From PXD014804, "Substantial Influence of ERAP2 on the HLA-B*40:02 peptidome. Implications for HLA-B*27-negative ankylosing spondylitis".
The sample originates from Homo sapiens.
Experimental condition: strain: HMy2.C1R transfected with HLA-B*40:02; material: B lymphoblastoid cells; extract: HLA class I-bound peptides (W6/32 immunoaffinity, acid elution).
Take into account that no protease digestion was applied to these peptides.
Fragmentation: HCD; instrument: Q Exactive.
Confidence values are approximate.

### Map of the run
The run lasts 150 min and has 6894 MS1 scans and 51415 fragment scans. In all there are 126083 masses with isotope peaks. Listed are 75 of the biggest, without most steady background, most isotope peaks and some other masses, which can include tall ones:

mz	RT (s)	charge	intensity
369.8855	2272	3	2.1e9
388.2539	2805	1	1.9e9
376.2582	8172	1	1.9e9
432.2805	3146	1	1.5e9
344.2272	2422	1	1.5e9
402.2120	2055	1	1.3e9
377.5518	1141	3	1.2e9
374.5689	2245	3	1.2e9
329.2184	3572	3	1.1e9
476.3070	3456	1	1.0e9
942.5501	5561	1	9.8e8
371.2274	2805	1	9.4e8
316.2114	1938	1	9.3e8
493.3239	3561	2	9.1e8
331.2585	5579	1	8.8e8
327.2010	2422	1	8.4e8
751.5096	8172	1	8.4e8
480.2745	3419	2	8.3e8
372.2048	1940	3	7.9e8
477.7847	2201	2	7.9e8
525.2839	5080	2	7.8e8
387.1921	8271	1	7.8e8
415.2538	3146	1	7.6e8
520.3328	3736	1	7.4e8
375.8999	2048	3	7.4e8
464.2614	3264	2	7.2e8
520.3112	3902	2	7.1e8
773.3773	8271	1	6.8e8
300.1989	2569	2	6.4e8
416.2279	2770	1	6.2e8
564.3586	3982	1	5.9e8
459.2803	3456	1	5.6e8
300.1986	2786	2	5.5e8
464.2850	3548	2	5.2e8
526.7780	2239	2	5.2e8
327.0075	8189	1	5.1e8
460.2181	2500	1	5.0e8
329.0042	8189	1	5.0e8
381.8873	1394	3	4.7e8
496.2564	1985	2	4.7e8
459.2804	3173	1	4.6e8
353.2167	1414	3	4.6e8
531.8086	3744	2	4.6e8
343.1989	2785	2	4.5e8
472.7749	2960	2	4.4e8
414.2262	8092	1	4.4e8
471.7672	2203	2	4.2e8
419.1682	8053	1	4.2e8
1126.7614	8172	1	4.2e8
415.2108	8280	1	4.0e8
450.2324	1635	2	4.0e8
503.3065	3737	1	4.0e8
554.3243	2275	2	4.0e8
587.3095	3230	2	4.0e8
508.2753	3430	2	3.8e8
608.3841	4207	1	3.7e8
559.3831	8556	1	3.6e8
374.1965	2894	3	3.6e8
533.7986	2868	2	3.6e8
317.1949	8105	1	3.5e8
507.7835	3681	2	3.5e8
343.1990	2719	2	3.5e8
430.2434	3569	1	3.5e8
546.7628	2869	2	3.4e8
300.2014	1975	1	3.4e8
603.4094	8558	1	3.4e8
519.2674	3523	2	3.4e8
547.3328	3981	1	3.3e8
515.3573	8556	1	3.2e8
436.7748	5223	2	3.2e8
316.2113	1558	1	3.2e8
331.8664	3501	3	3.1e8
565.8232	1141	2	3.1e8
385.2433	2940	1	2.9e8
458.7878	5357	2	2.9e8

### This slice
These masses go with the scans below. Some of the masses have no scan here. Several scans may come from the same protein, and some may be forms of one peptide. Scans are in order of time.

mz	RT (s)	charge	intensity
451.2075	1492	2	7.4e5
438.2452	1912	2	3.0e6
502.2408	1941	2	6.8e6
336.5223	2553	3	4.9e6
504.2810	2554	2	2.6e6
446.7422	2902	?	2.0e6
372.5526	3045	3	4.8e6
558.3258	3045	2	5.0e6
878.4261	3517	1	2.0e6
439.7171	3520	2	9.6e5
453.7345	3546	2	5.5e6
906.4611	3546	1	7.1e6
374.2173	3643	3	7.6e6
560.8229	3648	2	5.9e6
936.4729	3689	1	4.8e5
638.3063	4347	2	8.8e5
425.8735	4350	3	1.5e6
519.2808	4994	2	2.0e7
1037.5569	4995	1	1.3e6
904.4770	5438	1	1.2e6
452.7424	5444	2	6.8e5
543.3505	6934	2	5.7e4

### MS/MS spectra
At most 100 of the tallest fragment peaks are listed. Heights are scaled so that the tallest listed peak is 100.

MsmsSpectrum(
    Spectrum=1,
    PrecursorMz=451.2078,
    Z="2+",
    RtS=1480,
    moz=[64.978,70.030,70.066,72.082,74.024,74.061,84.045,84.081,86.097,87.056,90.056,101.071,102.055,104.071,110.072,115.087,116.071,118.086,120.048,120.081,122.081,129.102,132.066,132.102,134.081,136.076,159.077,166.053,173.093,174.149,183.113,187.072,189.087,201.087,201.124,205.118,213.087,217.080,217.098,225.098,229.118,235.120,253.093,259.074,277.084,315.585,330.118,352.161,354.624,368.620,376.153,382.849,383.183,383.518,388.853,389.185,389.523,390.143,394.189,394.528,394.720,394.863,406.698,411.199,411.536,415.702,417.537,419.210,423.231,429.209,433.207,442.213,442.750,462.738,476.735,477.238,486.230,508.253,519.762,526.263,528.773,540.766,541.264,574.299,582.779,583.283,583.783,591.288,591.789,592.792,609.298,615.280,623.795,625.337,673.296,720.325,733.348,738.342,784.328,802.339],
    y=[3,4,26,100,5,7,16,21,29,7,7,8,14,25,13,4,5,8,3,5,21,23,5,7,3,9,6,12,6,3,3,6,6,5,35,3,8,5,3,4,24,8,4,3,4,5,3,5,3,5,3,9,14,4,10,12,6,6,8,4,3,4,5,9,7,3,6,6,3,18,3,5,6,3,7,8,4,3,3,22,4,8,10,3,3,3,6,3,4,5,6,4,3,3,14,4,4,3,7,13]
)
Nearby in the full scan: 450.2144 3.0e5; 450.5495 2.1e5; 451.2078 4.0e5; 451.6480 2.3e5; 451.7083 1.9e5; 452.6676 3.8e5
Best hit: VEM(+15.99)PHSSV (prob. 99%)
Ions assigned: 118.086 is y1 +V, 205.118 is y2 +S, 429.209 is y4 +HS, 526.263 is y5 +P, 673.296 is y6 +M(+15.99), 802.339 is y7 +E, 229.118 is b2 +VE, 376.153 is b3 +M(+15.99), 784.328 is b7, 411.199 is y4-H2O, 508.253 is y5-H2O, 609.298 is y6-CH4SO, 738.342 is y7-CH4SO, 720.325 is b7-CH4SO, 201.124 is a2, 419.210 is precursor-CH4SO(2+), 70.066 is imm. P, 72.082 is imm. V, 84.045 is imm. E-H2O, 102.055 is imm. E, 110.072 is imm. H

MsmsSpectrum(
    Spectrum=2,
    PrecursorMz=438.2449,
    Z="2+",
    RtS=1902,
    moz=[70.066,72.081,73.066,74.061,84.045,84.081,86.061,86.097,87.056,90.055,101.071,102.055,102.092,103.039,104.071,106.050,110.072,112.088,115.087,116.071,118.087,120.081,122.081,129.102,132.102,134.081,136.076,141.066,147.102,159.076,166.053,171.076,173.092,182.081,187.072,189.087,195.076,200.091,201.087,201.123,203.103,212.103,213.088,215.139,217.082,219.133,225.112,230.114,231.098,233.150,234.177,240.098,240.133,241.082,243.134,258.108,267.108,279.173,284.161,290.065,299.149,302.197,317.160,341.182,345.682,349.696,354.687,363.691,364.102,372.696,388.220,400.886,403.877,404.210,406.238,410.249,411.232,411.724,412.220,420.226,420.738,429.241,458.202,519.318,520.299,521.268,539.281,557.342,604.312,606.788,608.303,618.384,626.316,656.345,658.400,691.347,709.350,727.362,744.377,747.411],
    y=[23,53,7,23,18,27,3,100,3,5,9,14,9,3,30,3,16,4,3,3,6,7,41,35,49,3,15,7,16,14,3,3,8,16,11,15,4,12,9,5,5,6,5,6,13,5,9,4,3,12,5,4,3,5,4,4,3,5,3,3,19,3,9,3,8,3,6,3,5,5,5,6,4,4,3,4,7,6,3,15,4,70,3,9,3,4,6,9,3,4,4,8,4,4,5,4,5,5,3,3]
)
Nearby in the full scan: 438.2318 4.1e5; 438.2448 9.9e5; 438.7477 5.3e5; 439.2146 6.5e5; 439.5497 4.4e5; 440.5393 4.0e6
Best hit: QEVKASTL (prob. 95%)
Ions assigned: 132.102 is y1 +L, 233.150 is y2 +T, 519.318 is y5 +KAS, 618.384 is y6 +V, 747.411 is y7 +E, 258.108 is b2 +QE, 744.377 is b7, 372.696 is b7(2+), 215.139 is y2-H2O, 240.098 is b2-H2O, 241.082 is b2-NH3, 539.281 is b5-NH3, 626.316 is b6-NH3, 727.362 is b7-NH3, 363.691 is b7-H2O(2+), 101.071 is a1, 230.114 is a2, 429.241 is precursor-H2O(2+), 388.220 is internal KAST, 72.081 is imm. V, 74.061 is imm. T, 84.045 is imm. E-H2O, 84.081 is imm. K-NH3, 86.097 is imm. L/I, 102.055 is imm. E

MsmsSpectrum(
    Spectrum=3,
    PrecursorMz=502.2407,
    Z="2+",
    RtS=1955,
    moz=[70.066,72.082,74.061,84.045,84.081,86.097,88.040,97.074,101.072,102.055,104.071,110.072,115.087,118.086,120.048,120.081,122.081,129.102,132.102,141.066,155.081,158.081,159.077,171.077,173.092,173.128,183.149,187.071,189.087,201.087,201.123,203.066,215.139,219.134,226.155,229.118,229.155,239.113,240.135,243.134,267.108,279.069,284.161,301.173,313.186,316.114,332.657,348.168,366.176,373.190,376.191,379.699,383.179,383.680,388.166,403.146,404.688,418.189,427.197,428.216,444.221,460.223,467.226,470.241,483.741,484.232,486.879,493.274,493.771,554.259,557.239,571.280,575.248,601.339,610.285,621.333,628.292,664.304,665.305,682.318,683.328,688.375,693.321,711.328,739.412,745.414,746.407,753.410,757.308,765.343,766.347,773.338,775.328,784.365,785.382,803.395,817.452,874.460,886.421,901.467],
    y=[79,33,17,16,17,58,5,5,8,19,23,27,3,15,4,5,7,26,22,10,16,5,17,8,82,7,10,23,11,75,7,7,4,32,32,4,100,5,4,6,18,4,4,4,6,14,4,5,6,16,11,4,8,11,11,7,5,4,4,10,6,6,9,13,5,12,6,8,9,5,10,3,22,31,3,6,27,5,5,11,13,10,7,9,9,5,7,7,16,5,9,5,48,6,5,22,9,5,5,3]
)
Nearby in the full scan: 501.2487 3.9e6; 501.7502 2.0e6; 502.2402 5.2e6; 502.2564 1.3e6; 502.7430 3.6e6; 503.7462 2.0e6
Best hit: AEDSPKM(+15.99)PL (prob. 99%)
Ions assigned: 132.102 is y1 +L, 229.155 is y2 +P, 376.191 is y3 +M(+15.99), 601.339 is y5 +PK, 301.173 is y5(2+), 688.375 is y6 +S, 803.395 is y7 +D, 201.087 is b2 +AE, 316.114 is b3 +D, 403.146 is b4 +S, 628.292 is b6 +PK, 775.328 is b7 +M(+15.99), 388.166 is b7(2+), 785.382 is y7-H2O, 610.285 is b6-H2O, 711.328 is b7-CH4SO, 173.092 is a2, 470.241 is precursor-CH4SO(2+), 203.066 is internal DS, 226.155 is internal PK, 313.186 is internal SPK, 373.190 is internal PKM(+15.99), 428.216 is internal DSPK, 460.223 is internal SPKM(+15.99), 70.066 is imm. P, 84.045 is imm. E-H2O, 84.081 is imm. K-NH3, 86.097 is imm. L/I, 88.040 is imm. D, 102.055 is imm. E

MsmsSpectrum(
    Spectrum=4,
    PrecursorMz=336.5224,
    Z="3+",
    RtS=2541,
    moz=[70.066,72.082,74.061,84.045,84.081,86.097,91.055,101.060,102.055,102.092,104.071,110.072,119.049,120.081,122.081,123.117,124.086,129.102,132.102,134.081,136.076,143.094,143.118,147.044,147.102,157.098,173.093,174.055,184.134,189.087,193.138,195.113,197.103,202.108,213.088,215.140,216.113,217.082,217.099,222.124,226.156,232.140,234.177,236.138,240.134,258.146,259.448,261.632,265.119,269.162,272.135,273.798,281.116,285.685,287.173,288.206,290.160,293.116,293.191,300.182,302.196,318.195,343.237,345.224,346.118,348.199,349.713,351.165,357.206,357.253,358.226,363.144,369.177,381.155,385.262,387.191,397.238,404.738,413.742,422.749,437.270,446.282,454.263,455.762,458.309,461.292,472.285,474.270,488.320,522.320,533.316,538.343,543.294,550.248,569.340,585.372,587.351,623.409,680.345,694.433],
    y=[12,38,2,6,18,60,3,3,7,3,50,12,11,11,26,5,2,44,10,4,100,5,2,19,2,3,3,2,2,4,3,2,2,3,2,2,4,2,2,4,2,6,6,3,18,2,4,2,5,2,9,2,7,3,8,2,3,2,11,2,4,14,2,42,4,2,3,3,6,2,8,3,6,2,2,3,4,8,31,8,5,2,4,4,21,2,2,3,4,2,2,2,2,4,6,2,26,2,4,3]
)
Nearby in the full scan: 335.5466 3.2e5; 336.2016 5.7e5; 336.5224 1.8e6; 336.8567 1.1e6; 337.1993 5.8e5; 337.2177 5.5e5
Best hit: YEKELGRL (prob. 99%)
Ions assigned: 132.102 is y1 +L, 288.206 is y2 +R, 345.224 is y3 +G, 458.309 is y4 +L, 587.351 is y5 +E, 358.226 is y6(2+) +K, 422.749 is y7(2+) +E, 293.116 is b2 +YE, 550.248 is b4 +KE, 569.340 is y5-H2O, 349.713 is y6-NH3(2+), 413.742 is y7-H2O(2+), 265.119 is a2, 84.045 is imm. E-H2O, 84.081 is imm. K-NH3, 86.097 is imm. L/I, 102.055 is imm. E, 136.076 is imm. Y

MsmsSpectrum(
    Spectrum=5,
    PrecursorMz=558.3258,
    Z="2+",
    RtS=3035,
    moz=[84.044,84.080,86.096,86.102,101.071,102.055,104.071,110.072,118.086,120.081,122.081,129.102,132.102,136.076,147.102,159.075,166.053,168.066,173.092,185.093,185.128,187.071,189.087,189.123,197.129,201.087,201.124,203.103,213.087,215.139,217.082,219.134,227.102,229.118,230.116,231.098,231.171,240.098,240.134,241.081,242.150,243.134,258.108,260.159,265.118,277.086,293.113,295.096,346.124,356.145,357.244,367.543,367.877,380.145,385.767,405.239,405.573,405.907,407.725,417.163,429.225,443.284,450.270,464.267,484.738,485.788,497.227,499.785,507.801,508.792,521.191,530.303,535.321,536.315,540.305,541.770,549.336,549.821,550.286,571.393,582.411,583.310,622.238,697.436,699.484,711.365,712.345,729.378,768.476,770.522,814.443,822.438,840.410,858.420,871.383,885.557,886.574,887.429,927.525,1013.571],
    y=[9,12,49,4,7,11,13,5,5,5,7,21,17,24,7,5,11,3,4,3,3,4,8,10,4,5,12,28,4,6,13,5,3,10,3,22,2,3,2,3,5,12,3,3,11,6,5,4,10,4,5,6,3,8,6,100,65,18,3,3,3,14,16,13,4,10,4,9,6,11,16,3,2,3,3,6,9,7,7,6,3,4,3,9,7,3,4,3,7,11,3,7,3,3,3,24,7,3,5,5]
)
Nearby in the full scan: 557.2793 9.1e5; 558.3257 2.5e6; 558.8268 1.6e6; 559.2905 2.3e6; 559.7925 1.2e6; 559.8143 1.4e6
Best hit: TEDAKRLIAV (prob. 99%)
Ions assigned: 118.086 is y1 +V, 189.123 is y2 +A, 571.393 is y5 +RLI, 699.484 is y6 +K, 770.522 is y7 +A, 385.767 is y7(2+), 885.557 is y8 +D, 443.284 is y8(2+), 507.801 is y9(2+) +E, 231.098 is b2 +TE, 346.124 is b3 +D, 417.163 is b4 +A, 814.443 is b7 +KRL, 407.725 is b7(2+), 927.525 is b8 +I, 464.267 is b8(2+), 499.785 is b9(2+) +A, 213.087 is b2-H2O, 203.103 is a2, 84.044 is imm. E-H2O, 84.080 is imm. K-NH3, 86.096 is imm. L/I, 102.055 is imm. E

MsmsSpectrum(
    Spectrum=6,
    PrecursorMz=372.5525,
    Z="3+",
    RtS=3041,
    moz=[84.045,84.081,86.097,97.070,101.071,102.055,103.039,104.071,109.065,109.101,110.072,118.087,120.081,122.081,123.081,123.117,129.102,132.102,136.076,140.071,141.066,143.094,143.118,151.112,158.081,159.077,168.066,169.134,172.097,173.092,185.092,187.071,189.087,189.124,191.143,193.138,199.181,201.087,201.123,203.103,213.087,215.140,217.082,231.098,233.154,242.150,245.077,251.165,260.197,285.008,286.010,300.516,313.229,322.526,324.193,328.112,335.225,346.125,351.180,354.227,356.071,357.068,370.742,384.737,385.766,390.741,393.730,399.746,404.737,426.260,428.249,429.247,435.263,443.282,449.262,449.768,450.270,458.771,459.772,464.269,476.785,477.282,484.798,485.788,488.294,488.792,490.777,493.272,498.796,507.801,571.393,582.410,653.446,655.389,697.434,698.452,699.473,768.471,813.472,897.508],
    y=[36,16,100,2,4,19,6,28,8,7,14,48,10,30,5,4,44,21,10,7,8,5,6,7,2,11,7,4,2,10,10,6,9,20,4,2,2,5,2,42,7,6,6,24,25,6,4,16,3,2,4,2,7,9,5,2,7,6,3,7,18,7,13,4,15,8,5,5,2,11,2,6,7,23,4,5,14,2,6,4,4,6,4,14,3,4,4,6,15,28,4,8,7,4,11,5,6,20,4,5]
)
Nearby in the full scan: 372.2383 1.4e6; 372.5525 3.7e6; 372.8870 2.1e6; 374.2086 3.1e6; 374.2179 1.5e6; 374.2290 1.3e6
The same neutral mass as scan 5, at another charge and at about the same time. Shared peaks include that scan's b3, b8(2+), y1, y2, y5, y7(2+), y8(2+) and y9(2+).
Best hit: TEDAKRLIAV (prob. 99%)
Ions assigned: 118.087 is y1 +V, 189.124 is y2 +A, 571.393 is y5 +RLI, 385.766 is y7(2+) +AK, 443.282 is y8(2+) +D, 507.801 is y9(2+) +E, 231.098 is b2 +TE, 346.125 is b3 +D, 351.180 is b6(2+) +AKR, 464.269 is b8(2+) +LI, 498.796 is y9-H2O(2+), 213.087 is b2-H2O, 328.112 is b3-H2O, 490.777 is b9-H2O(2+), 203.103 is a2, 84.045 is imm. E-H2O, 84.081 is imm. K-NH3, 86.097 is imm. L/I, 102.055 is imm. E

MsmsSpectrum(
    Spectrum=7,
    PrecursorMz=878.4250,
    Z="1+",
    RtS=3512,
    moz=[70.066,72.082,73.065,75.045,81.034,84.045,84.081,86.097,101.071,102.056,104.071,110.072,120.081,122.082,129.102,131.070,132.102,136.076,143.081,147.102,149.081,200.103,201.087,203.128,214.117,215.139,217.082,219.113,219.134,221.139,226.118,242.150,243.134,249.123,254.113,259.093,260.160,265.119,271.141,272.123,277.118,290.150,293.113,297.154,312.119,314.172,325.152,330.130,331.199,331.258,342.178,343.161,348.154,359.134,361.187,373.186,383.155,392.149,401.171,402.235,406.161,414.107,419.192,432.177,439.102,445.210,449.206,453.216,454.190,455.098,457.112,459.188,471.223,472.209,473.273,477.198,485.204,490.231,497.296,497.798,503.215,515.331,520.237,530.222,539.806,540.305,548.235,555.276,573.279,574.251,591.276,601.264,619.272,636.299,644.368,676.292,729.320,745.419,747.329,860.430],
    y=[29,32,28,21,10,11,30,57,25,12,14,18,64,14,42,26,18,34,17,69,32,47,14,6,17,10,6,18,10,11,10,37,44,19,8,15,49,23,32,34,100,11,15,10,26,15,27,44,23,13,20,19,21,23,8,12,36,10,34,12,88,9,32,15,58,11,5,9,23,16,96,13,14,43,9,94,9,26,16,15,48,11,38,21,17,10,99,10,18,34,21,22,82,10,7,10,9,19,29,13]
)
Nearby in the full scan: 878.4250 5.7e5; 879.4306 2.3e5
Best hit: FEEAAAQL (prob. 99%)
Ions assigned: 132.102 is y1 +L, 260.160 is y2 +Q, 331.199 is y3 +A, 402.235 is y4 +A, 473.273 is y5 +A, 277.118 is b2 +FE, 406.161 is b3 +E, 477.198 is b4 +A, 548.235 is b5 +A, 619.272 is b6 +A, 747.329 is b7 +Q, 242.150 is y2-H2O, 459.188 is b4-H2O, 530.222 is b5-H2O, 601.264 is b6-H2O, 729.320 is b7-H2O, 249.123 is a2, 449.206 is a4, 520.237 is a5, 591.276 is a6, 214.117 is internal AAA, 254.113 is internal EAA-H2O, 271.141 is internal AAQ, 272.123 is internal EAA, 312.119 is internal EEA-H2O, 330.130 is internal EEA, 342.178 is internal AAAQ, 343.161 is internal EAAA, 84.045 is imm. E-H2O, 86.097 is imm. L/I, 101.071 is imm. Q, 102.056 is imm. E, 120.081 is imm. F

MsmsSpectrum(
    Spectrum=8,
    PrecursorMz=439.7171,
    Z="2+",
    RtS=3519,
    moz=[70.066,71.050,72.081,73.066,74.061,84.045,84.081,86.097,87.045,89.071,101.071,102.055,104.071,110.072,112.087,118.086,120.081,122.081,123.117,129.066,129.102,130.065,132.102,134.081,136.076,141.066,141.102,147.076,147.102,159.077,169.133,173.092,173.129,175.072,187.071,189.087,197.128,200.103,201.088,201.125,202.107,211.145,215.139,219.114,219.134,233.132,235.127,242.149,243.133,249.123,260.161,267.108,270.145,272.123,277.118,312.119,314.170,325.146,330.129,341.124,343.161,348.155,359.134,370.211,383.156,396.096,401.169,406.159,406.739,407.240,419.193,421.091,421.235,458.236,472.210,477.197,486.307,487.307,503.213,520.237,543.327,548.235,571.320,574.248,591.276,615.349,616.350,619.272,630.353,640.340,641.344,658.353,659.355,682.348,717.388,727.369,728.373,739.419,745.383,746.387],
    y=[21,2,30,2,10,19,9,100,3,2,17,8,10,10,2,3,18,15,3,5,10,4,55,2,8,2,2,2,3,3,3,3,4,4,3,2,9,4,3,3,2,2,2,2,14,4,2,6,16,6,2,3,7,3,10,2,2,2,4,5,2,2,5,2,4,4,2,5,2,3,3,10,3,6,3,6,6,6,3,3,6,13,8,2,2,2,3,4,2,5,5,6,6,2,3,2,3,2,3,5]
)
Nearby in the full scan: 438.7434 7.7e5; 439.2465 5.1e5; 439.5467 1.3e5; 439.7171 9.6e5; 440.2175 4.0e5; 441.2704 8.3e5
Same neutral mass as scan 7, in a different charge state and at about the same time. The peaks in common include that scan's b2, b3, b4, b5, b6, y1 and y2.
Best hit: FEEAAAQL (prob. 98%)
Ions assigned: 132.102 is y1 +L, 260.161 is y2 +Q, 277.118 is b2 +FE, 406.159 is b3 +E, 477.197 is b4 +A, 548.235 is b5 +A, 619.272 is b6 +A, 242.149 is y2-H2O, 243.133 is y2-NH3, 314.170 is y3-NH3, 249.123 is a2, 520.237 is a5, 591.276 is a6, 272.123 is internal EAA, 312.119 is internal EEA-H2O, 330.129 is internal EEA, 343.161 is internal EAAA, 401.169 is internal EEAA, 84.045 is imm. E-H2O, 86.097 is imm. L/I, 101.071 is imm. Q, 102.055 is imm. E, 120.081 is imm. F

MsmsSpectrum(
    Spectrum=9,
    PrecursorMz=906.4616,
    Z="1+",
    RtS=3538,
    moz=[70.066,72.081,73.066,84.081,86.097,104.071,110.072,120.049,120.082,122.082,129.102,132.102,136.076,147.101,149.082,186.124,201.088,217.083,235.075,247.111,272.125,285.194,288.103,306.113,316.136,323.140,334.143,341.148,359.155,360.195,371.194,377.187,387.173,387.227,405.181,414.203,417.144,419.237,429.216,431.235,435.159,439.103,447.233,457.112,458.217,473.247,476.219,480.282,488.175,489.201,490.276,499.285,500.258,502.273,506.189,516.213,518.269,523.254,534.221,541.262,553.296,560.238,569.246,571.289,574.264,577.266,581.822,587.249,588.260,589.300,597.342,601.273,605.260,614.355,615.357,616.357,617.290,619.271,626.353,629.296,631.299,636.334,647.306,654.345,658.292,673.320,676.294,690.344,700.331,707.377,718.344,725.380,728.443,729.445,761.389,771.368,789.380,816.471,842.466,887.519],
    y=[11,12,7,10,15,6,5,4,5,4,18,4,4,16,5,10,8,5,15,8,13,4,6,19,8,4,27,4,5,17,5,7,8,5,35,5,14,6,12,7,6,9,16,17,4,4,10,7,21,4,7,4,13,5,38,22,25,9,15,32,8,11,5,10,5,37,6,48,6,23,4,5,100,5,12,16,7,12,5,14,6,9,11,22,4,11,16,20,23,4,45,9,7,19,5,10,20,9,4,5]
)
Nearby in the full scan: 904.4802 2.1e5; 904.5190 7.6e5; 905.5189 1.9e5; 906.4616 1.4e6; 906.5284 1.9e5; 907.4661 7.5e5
Best hit: AEASM(+15.99)VIAV (prob. 99%)
Ions assigned: 201.088 is b2 +AE, 272.125 is b3 +A, 359.155 is b4 +S, 506.189 is b5 +M(+15.99), 605.260 is b6 +V, 718.344 is b7 +I, 789.380 is b8 +A, 341.148 is b4-H2O, 488.175 is b5-H2O, 541.262 is b6-CH4SO, 587.249 is b6-H2O, 654.345 is b7-CH4SO, 700.331 is b7-H2O, 725.380 is b8-CH4SO, 771.368 is b8-H2O, 577.266 is a6, 690.344 is a7, 761.389 is a8, 842.466 is precursor-CH4SO, 288.103 is internal ASM(+15.99)-H2O, 306.113 is internal ASM(+15.99), 334.143 is internal SM(+15.99)V, 360.195 is internal M(+15.99)VI, 405.181 is internal ASM(+15.99)V, 431.235 is internal M(+15.99)VIA, 72.081 is imm. V, 86.097 is imm. L/I

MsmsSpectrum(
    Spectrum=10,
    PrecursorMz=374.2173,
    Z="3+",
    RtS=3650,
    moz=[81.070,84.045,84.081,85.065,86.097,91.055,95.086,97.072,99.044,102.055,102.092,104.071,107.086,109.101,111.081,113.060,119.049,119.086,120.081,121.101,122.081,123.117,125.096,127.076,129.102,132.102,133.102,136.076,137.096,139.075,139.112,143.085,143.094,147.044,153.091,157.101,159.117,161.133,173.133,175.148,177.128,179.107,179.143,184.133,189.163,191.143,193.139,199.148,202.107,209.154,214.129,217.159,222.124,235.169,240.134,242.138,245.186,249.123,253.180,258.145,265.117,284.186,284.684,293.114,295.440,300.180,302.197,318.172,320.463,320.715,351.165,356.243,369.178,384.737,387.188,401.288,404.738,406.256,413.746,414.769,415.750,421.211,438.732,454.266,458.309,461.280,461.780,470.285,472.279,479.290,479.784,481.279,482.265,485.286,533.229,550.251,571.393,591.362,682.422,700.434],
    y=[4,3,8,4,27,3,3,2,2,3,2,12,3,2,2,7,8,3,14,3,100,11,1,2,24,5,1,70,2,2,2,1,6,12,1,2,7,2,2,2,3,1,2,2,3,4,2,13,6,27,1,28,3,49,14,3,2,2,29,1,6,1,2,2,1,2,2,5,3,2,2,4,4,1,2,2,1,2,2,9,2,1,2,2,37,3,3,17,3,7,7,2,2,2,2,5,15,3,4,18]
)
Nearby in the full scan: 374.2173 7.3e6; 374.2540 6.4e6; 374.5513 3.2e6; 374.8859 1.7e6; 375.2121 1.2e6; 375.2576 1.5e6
Relative to scan 4, this peptide measures about 113.08 Da heavier. Shared peaks include scan 4's b2, b4 and y1. Shifted by that mass, divided by the ion's charge: scan 4's y2 to 401.288 (y3 here), y3 to 458.309 (y4 here), y4 to 571.393 (y5 here), y5 to 700.434 (y6 here), y6(2+) to 414.769 (y7(2+) here).
Best hit: YEKELGRLL (prob. 99%)
Ions assigned: 132.102 is y1 +L, 245.186 is y2 +L, 401.288 is y3 +R, 458.309 is y4 +G, 571.393 is y5 +L, 700.434 is y6 +E, 414.769 is y7(2+) +K, 479.290 is y8(2+) +E, 293.114 is b2 +YE, 421.211 is b3 +K, 550.251 is b4 +E, 438.732 is b7(2+) +LGR, 682.422 is y6-H2O, 406.256 is y7-NH3(2+), 470.285 is y8-H2O(2+), 533.229 is b4-NH3, 265.117 is a2, 369.178 is internal EKE-H2O, 387.188 is internal EKE, 84.045 is imm. E-H2O, 84.081 is imm. K-NH3, 86.097 is imm. L/I, 102.055 is imm. E, 136.076 is imm. Y

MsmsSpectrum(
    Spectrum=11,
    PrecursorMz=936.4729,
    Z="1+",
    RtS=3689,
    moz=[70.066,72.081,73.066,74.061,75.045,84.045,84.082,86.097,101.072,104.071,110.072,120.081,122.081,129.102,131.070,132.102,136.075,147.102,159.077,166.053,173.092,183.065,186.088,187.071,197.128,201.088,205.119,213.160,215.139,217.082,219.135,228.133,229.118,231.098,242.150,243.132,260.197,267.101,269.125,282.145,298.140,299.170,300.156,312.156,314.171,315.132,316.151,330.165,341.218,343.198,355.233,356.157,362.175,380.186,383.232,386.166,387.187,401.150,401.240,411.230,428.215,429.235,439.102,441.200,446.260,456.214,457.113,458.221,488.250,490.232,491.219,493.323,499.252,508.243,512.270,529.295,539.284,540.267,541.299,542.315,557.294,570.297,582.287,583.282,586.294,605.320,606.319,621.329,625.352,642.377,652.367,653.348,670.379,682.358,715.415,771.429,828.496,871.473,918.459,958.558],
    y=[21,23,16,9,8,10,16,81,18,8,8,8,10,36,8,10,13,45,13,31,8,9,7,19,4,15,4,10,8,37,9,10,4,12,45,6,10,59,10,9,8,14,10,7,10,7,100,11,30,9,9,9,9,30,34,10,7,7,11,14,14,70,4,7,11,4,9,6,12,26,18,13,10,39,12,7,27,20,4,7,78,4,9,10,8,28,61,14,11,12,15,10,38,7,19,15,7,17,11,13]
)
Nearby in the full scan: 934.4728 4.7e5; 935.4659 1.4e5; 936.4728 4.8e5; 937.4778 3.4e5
Best hit: SEVLQITM(+15.99) (prob. 99%)
Ions assigned: 166.053 is y1 +M(+15.99), 267.101 is y2 +T, 380.186 is y3 +I, 508.243 is y4 +Q, 621.329 is y5 +L, 217.082 is b2 +SE, 316.151 is b3 +V, 429.235 is b4 +L, 557.294 is b5 +Q, 670.379 is b6 +I, 771.429 is b7 +T, 362.175 is y3-H2O, 490.232 is y4-H2O, 491.219 is y4-NH3, 539.284 is b5-H2O, 540.267 is b5-NH3, 652.367 is b6-H2O, 653.348 is b6-NH3, 401.240 is a4, 529.295 is a5, 918.459 is precursor-H2O, 197.128 is internal IT-H2O, 213.160 is internal VL, 215.139 is internal IT, 229.118 is internal EV, 242.150 is internal LQ, 341.218 is internal VLQ, 343.198 is internal QIT, 355.233 is internal LQI, 72.081 is imm. V, 74.061 is imm. T, 84.045 is imm. E-H2O, 86.097 is imm. L/I, 101.072 is imm. Q

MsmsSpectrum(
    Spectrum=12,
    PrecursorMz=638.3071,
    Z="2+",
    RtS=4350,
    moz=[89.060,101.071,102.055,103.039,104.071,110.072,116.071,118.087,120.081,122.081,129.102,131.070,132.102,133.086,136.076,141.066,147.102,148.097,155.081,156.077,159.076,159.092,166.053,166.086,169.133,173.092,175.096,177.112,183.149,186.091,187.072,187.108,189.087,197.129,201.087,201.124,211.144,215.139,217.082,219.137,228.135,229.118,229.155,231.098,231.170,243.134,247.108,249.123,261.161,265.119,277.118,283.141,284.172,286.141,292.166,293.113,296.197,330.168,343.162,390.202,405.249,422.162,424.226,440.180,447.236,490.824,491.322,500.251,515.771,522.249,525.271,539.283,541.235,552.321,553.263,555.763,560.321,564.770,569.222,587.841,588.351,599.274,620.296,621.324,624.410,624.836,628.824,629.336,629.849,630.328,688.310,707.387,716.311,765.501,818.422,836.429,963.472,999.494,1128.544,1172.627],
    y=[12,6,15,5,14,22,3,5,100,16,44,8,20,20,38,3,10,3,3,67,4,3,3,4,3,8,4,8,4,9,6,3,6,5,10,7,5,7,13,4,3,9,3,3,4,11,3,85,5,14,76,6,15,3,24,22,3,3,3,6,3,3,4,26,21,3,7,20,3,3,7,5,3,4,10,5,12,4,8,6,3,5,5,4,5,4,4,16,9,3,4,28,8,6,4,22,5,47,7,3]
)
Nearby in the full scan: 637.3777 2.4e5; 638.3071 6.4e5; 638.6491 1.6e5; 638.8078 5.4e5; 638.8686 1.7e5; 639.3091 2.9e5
Best hit: FEYEFIYKH (prob. 99%)
Ions assigned: 156.077 is y1 +H, 284.172 is y2 +K, 447.236 is y3 +Y, 560.321 is y4 +I, 707.387 is y5 +F, 836.429 is y6 +E, 999.494 is y7 +Y, 500.251 is y7(2+), 1128.544 is y8 +E, 564.770 is y8(2+), 277.118 is b2 +FE, 440.180 is b3 +Y, 569.222 is b4 +E, 818.422 is y6-H2O, 555.763 is y8-H2O(2+), 249.123 is a2, 261.161 is internal FI, 265.119 is internal EY-CO, 292.166 is internal YK, 293.113 is internal EY, 390.202 is internal EFI, 405.249 is internal IYK, 424.226 is internal FIY, 552.321 is internal FIYK, 553.263 is internal YEFI, 102.055 is imm. E, 110.072 is imm. H, 120.081 is imm. F, 136.076 is imm. Y

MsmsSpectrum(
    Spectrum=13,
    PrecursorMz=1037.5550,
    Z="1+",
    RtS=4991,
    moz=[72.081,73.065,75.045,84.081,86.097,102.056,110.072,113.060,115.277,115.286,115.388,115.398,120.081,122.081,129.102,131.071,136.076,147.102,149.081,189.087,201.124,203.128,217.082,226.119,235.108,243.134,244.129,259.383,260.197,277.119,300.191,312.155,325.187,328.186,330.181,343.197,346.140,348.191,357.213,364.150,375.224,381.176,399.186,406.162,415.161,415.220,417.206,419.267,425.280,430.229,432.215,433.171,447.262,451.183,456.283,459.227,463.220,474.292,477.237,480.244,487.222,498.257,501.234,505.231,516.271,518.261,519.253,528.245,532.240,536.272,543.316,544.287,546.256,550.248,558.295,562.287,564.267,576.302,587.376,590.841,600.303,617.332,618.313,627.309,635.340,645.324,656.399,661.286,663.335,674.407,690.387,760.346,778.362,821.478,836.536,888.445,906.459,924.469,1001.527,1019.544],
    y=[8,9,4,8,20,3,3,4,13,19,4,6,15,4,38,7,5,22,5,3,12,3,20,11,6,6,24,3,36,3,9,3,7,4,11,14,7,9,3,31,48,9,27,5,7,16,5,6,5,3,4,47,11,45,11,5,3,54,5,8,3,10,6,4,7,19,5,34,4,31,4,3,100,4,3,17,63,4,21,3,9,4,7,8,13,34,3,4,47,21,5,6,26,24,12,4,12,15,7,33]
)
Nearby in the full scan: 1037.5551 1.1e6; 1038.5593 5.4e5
Best hit: SEFSLVDKL (prob. 99%)
Ions assigned: 260.197 is y2 +KL, 375.224 is y3 +D, 474.292 is y4 +V, 587.376 is y5 +L, 674.407 is y6 +S, 821.478 is y7 +F, 217.082 is b2 +SE, 364.150 is b3 +F, 451.183 is b4 +S, 564.267 is b5 +L, 663.335 is b6 +V, 778.362 is b7 +D, 906.459 is b8 +K, 357.213 is y3-H2O, 456.283 is y4-H2O, 656.399 is y6-H2O, 433.171 is b4-H2O, 546.256 is b5-H2O, 645.324 is b6-H2O, 760.346 is b7-H2O, 888.445 is b8-H2O, 189.087 is a2, 536.272 is a5, 635.340 is a6, 1019.544 is precursor-H2O, 201.124 is internal SL, 235.108 is internal FS, 244.129 is internal DK, 277.119 is internal EF, 300.191 is internal SLV, 328.186 is internal LVD, 330.181 is internal FSL-H2O, 343.197 is internal VDK, 348.191 is internal FSL, 415.220 is internal SLVD, 447.262 is internal FSLV, 477.237 is internal EFSL, 72.081 is imm. V, 84.081 is imm. K-NH3, 86.097 is imm. L/I, 102.056 is imm. E, 120.081 is imm. F

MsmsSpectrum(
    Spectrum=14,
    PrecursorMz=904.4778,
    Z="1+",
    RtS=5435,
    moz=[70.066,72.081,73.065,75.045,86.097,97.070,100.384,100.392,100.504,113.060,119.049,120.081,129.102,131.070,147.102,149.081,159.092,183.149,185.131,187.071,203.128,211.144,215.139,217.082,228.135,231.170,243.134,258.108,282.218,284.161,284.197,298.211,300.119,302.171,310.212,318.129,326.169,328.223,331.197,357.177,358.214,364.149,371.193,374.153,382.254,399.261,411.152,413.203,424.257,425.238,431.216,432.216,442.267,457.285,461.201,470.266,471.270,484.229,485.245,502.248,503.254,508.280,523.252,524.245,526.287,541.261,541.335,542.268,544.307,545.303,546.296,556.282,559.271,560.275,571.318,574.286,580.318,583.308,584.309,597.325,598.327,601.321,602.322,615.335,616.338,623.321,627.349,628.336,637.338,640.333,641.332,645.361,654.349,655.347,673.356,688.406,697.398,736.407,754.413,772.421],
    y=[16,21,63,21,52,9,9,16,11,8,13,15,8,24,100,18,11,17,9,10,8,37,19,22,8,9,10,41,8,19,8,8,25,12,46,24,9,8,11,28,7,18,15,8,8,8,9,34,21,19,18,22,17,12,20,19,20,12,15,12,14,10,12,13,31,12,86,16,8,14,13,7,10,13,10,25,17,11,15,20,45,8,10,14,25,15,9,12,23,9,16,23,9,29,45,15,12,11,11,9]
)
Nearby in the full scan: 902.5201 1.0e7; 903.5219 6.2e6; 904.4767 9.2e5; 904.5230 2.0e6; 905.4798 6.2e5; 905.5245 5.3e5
Best hit: SEFPLVNV (prob. 85%)
Ions assigned: 331.197 is y3 +VNV, 541.335 is y5 +PL, 688.406 is y6 +F, 217.082 is b2 +SE, 364.149 is b3 +F, 461.201 is b4 +P, 574.286 is b5 +L, 673.356 is b6 +V, 556.282 is b5-H2O, 655.347 is b6-H2O, 546.296 is a5, 645.361 is a6, 310.212 is internal PLV, 358.214 is internal FPL, 424.257 is internal PLVN, 70.066 is imm. P, 72.081 is imm. V, 86.097 is imm. L/I, 120.081 is imm. F

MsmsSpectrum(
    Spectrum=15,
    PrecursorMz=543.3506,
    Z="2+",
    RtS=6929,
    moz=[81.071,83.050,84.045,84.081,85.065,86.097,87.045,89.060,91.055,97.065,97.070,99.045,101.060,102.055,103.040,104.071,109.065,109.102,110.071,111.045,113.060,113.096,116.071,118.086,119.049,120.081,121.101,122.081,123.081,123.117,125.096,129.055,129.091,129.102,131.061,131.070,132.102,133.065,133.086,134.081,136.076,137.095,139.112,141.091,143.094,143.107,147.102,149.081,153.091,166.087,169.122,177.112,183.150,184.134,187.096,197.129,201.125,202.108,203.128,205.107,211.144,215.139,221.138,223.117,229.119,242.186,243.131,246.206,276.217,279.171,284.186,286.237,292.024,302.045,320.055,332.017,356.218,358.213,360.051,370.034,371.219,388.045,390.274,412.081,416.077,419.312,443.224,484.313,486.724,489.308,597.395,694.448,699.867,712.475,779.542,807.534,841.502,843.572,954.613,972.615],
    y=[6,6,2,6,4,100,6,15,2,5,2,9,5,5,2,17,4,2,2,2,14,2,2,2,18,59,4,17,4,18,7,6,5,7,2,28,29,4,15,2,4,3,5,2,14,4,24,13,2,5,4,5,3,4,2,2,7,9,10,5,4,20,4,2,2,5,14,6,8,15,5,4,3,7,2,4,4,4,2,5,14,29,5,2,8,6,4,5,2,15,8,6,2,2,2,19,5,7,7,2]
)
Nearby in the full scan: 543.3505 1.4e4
Best hit: IELKIPLFL (prob. 99%)
Ions assigned: 132.102 is y1 +L, 279.171 is y2 +F, 489.308 is y4 +PL, 843.572 is y7 +LKI, 972.615 is y8 +E, 243.131 is b2 +IE, 356.218 is b3 +L, 484.313 is b4 +K, 597.395 is b5 +I, 694.448 is b6 +P, 807.534 is b7 +L, 954.613 is b8 +F, 215.139 is a2, 779.542 is a7, 358.213 is internal PLF, 84.045 is imm. E-H2O, 84.081 is imm. K-NH3, 86.097 is imm. L/I, 102.055 is imm. E, 120.081 is imm. F

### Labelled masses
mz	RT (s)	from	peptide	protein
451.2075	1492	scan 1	VEM(+15.99)PHSSV	ZNF148
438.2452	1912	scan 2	QEVKASTL	RNF213
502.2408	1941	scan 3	AEDSPKM(+15.99)PL	RNF213
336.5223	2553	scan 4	YEKELGRL	IFIT3
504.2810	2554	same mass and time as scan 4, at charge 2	YEKELGRL	IFIT3
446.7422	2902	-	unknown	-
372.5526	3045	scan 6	TEDAKRLIAV	RNF213
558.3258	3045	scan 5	TEDAKRLIAV	RNF213
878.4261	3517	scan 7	FEEAAAQL	GTF3C4
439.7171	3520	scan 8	FEEAAAQL	GTF3C4
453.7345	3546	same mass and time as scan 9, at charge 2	AEASM(+15.99)VIAV	DDB1
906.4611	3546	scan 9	AEASM(+15.99)VIAV	DDB1
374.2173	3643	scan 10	YEKELGRLL	IFIT3
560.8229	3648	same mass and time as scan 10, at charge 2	YEKELGRLL	IFIT3
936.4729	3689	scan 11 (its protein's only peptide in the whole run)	SEVLQITM(+15.99)	RAD1 (rests on one peptide)
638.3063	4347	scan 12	FEYEFIYKH	RNF213
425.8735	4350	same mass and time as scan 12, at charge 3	FEYEFIYKH	RNF213
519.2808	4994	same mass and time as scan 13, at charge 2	SEFSLVDKL	RNF213
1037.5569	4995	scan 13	SEFSLVDKL	RNF213
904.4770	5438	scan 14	SEFPLVNV	ZNF148
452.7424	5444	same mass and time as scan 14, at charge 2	SEFPLVNV	ZNF148
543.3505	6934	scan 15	IELKIPLFL	RNF213

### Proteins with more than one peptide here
- Scans 1 and 14: 2 peptides of Zinc finger protein 148 (ZNF148, Q9UQR1). These scans cover residues 366-373 and 767-774 of its 794 residues.
- Scans 2, 3, 5, 6, 12, 13 and 15: 6 peptides of E3 ubiquitin-protein ligase RNF213 (RNF213, Q63HN8). These scans cover residues 366-373, 460-468, 1075-1084, 1770-1778, 2759-2767 and 2849-2857 of its 5207 residues.
- Scans 4 and 10: 2 peptides of Interferon-induced protein with tetratricopeptide repeats 3 (IFIT3, O14879). These scans cover residues 438-446 of its 490 residues.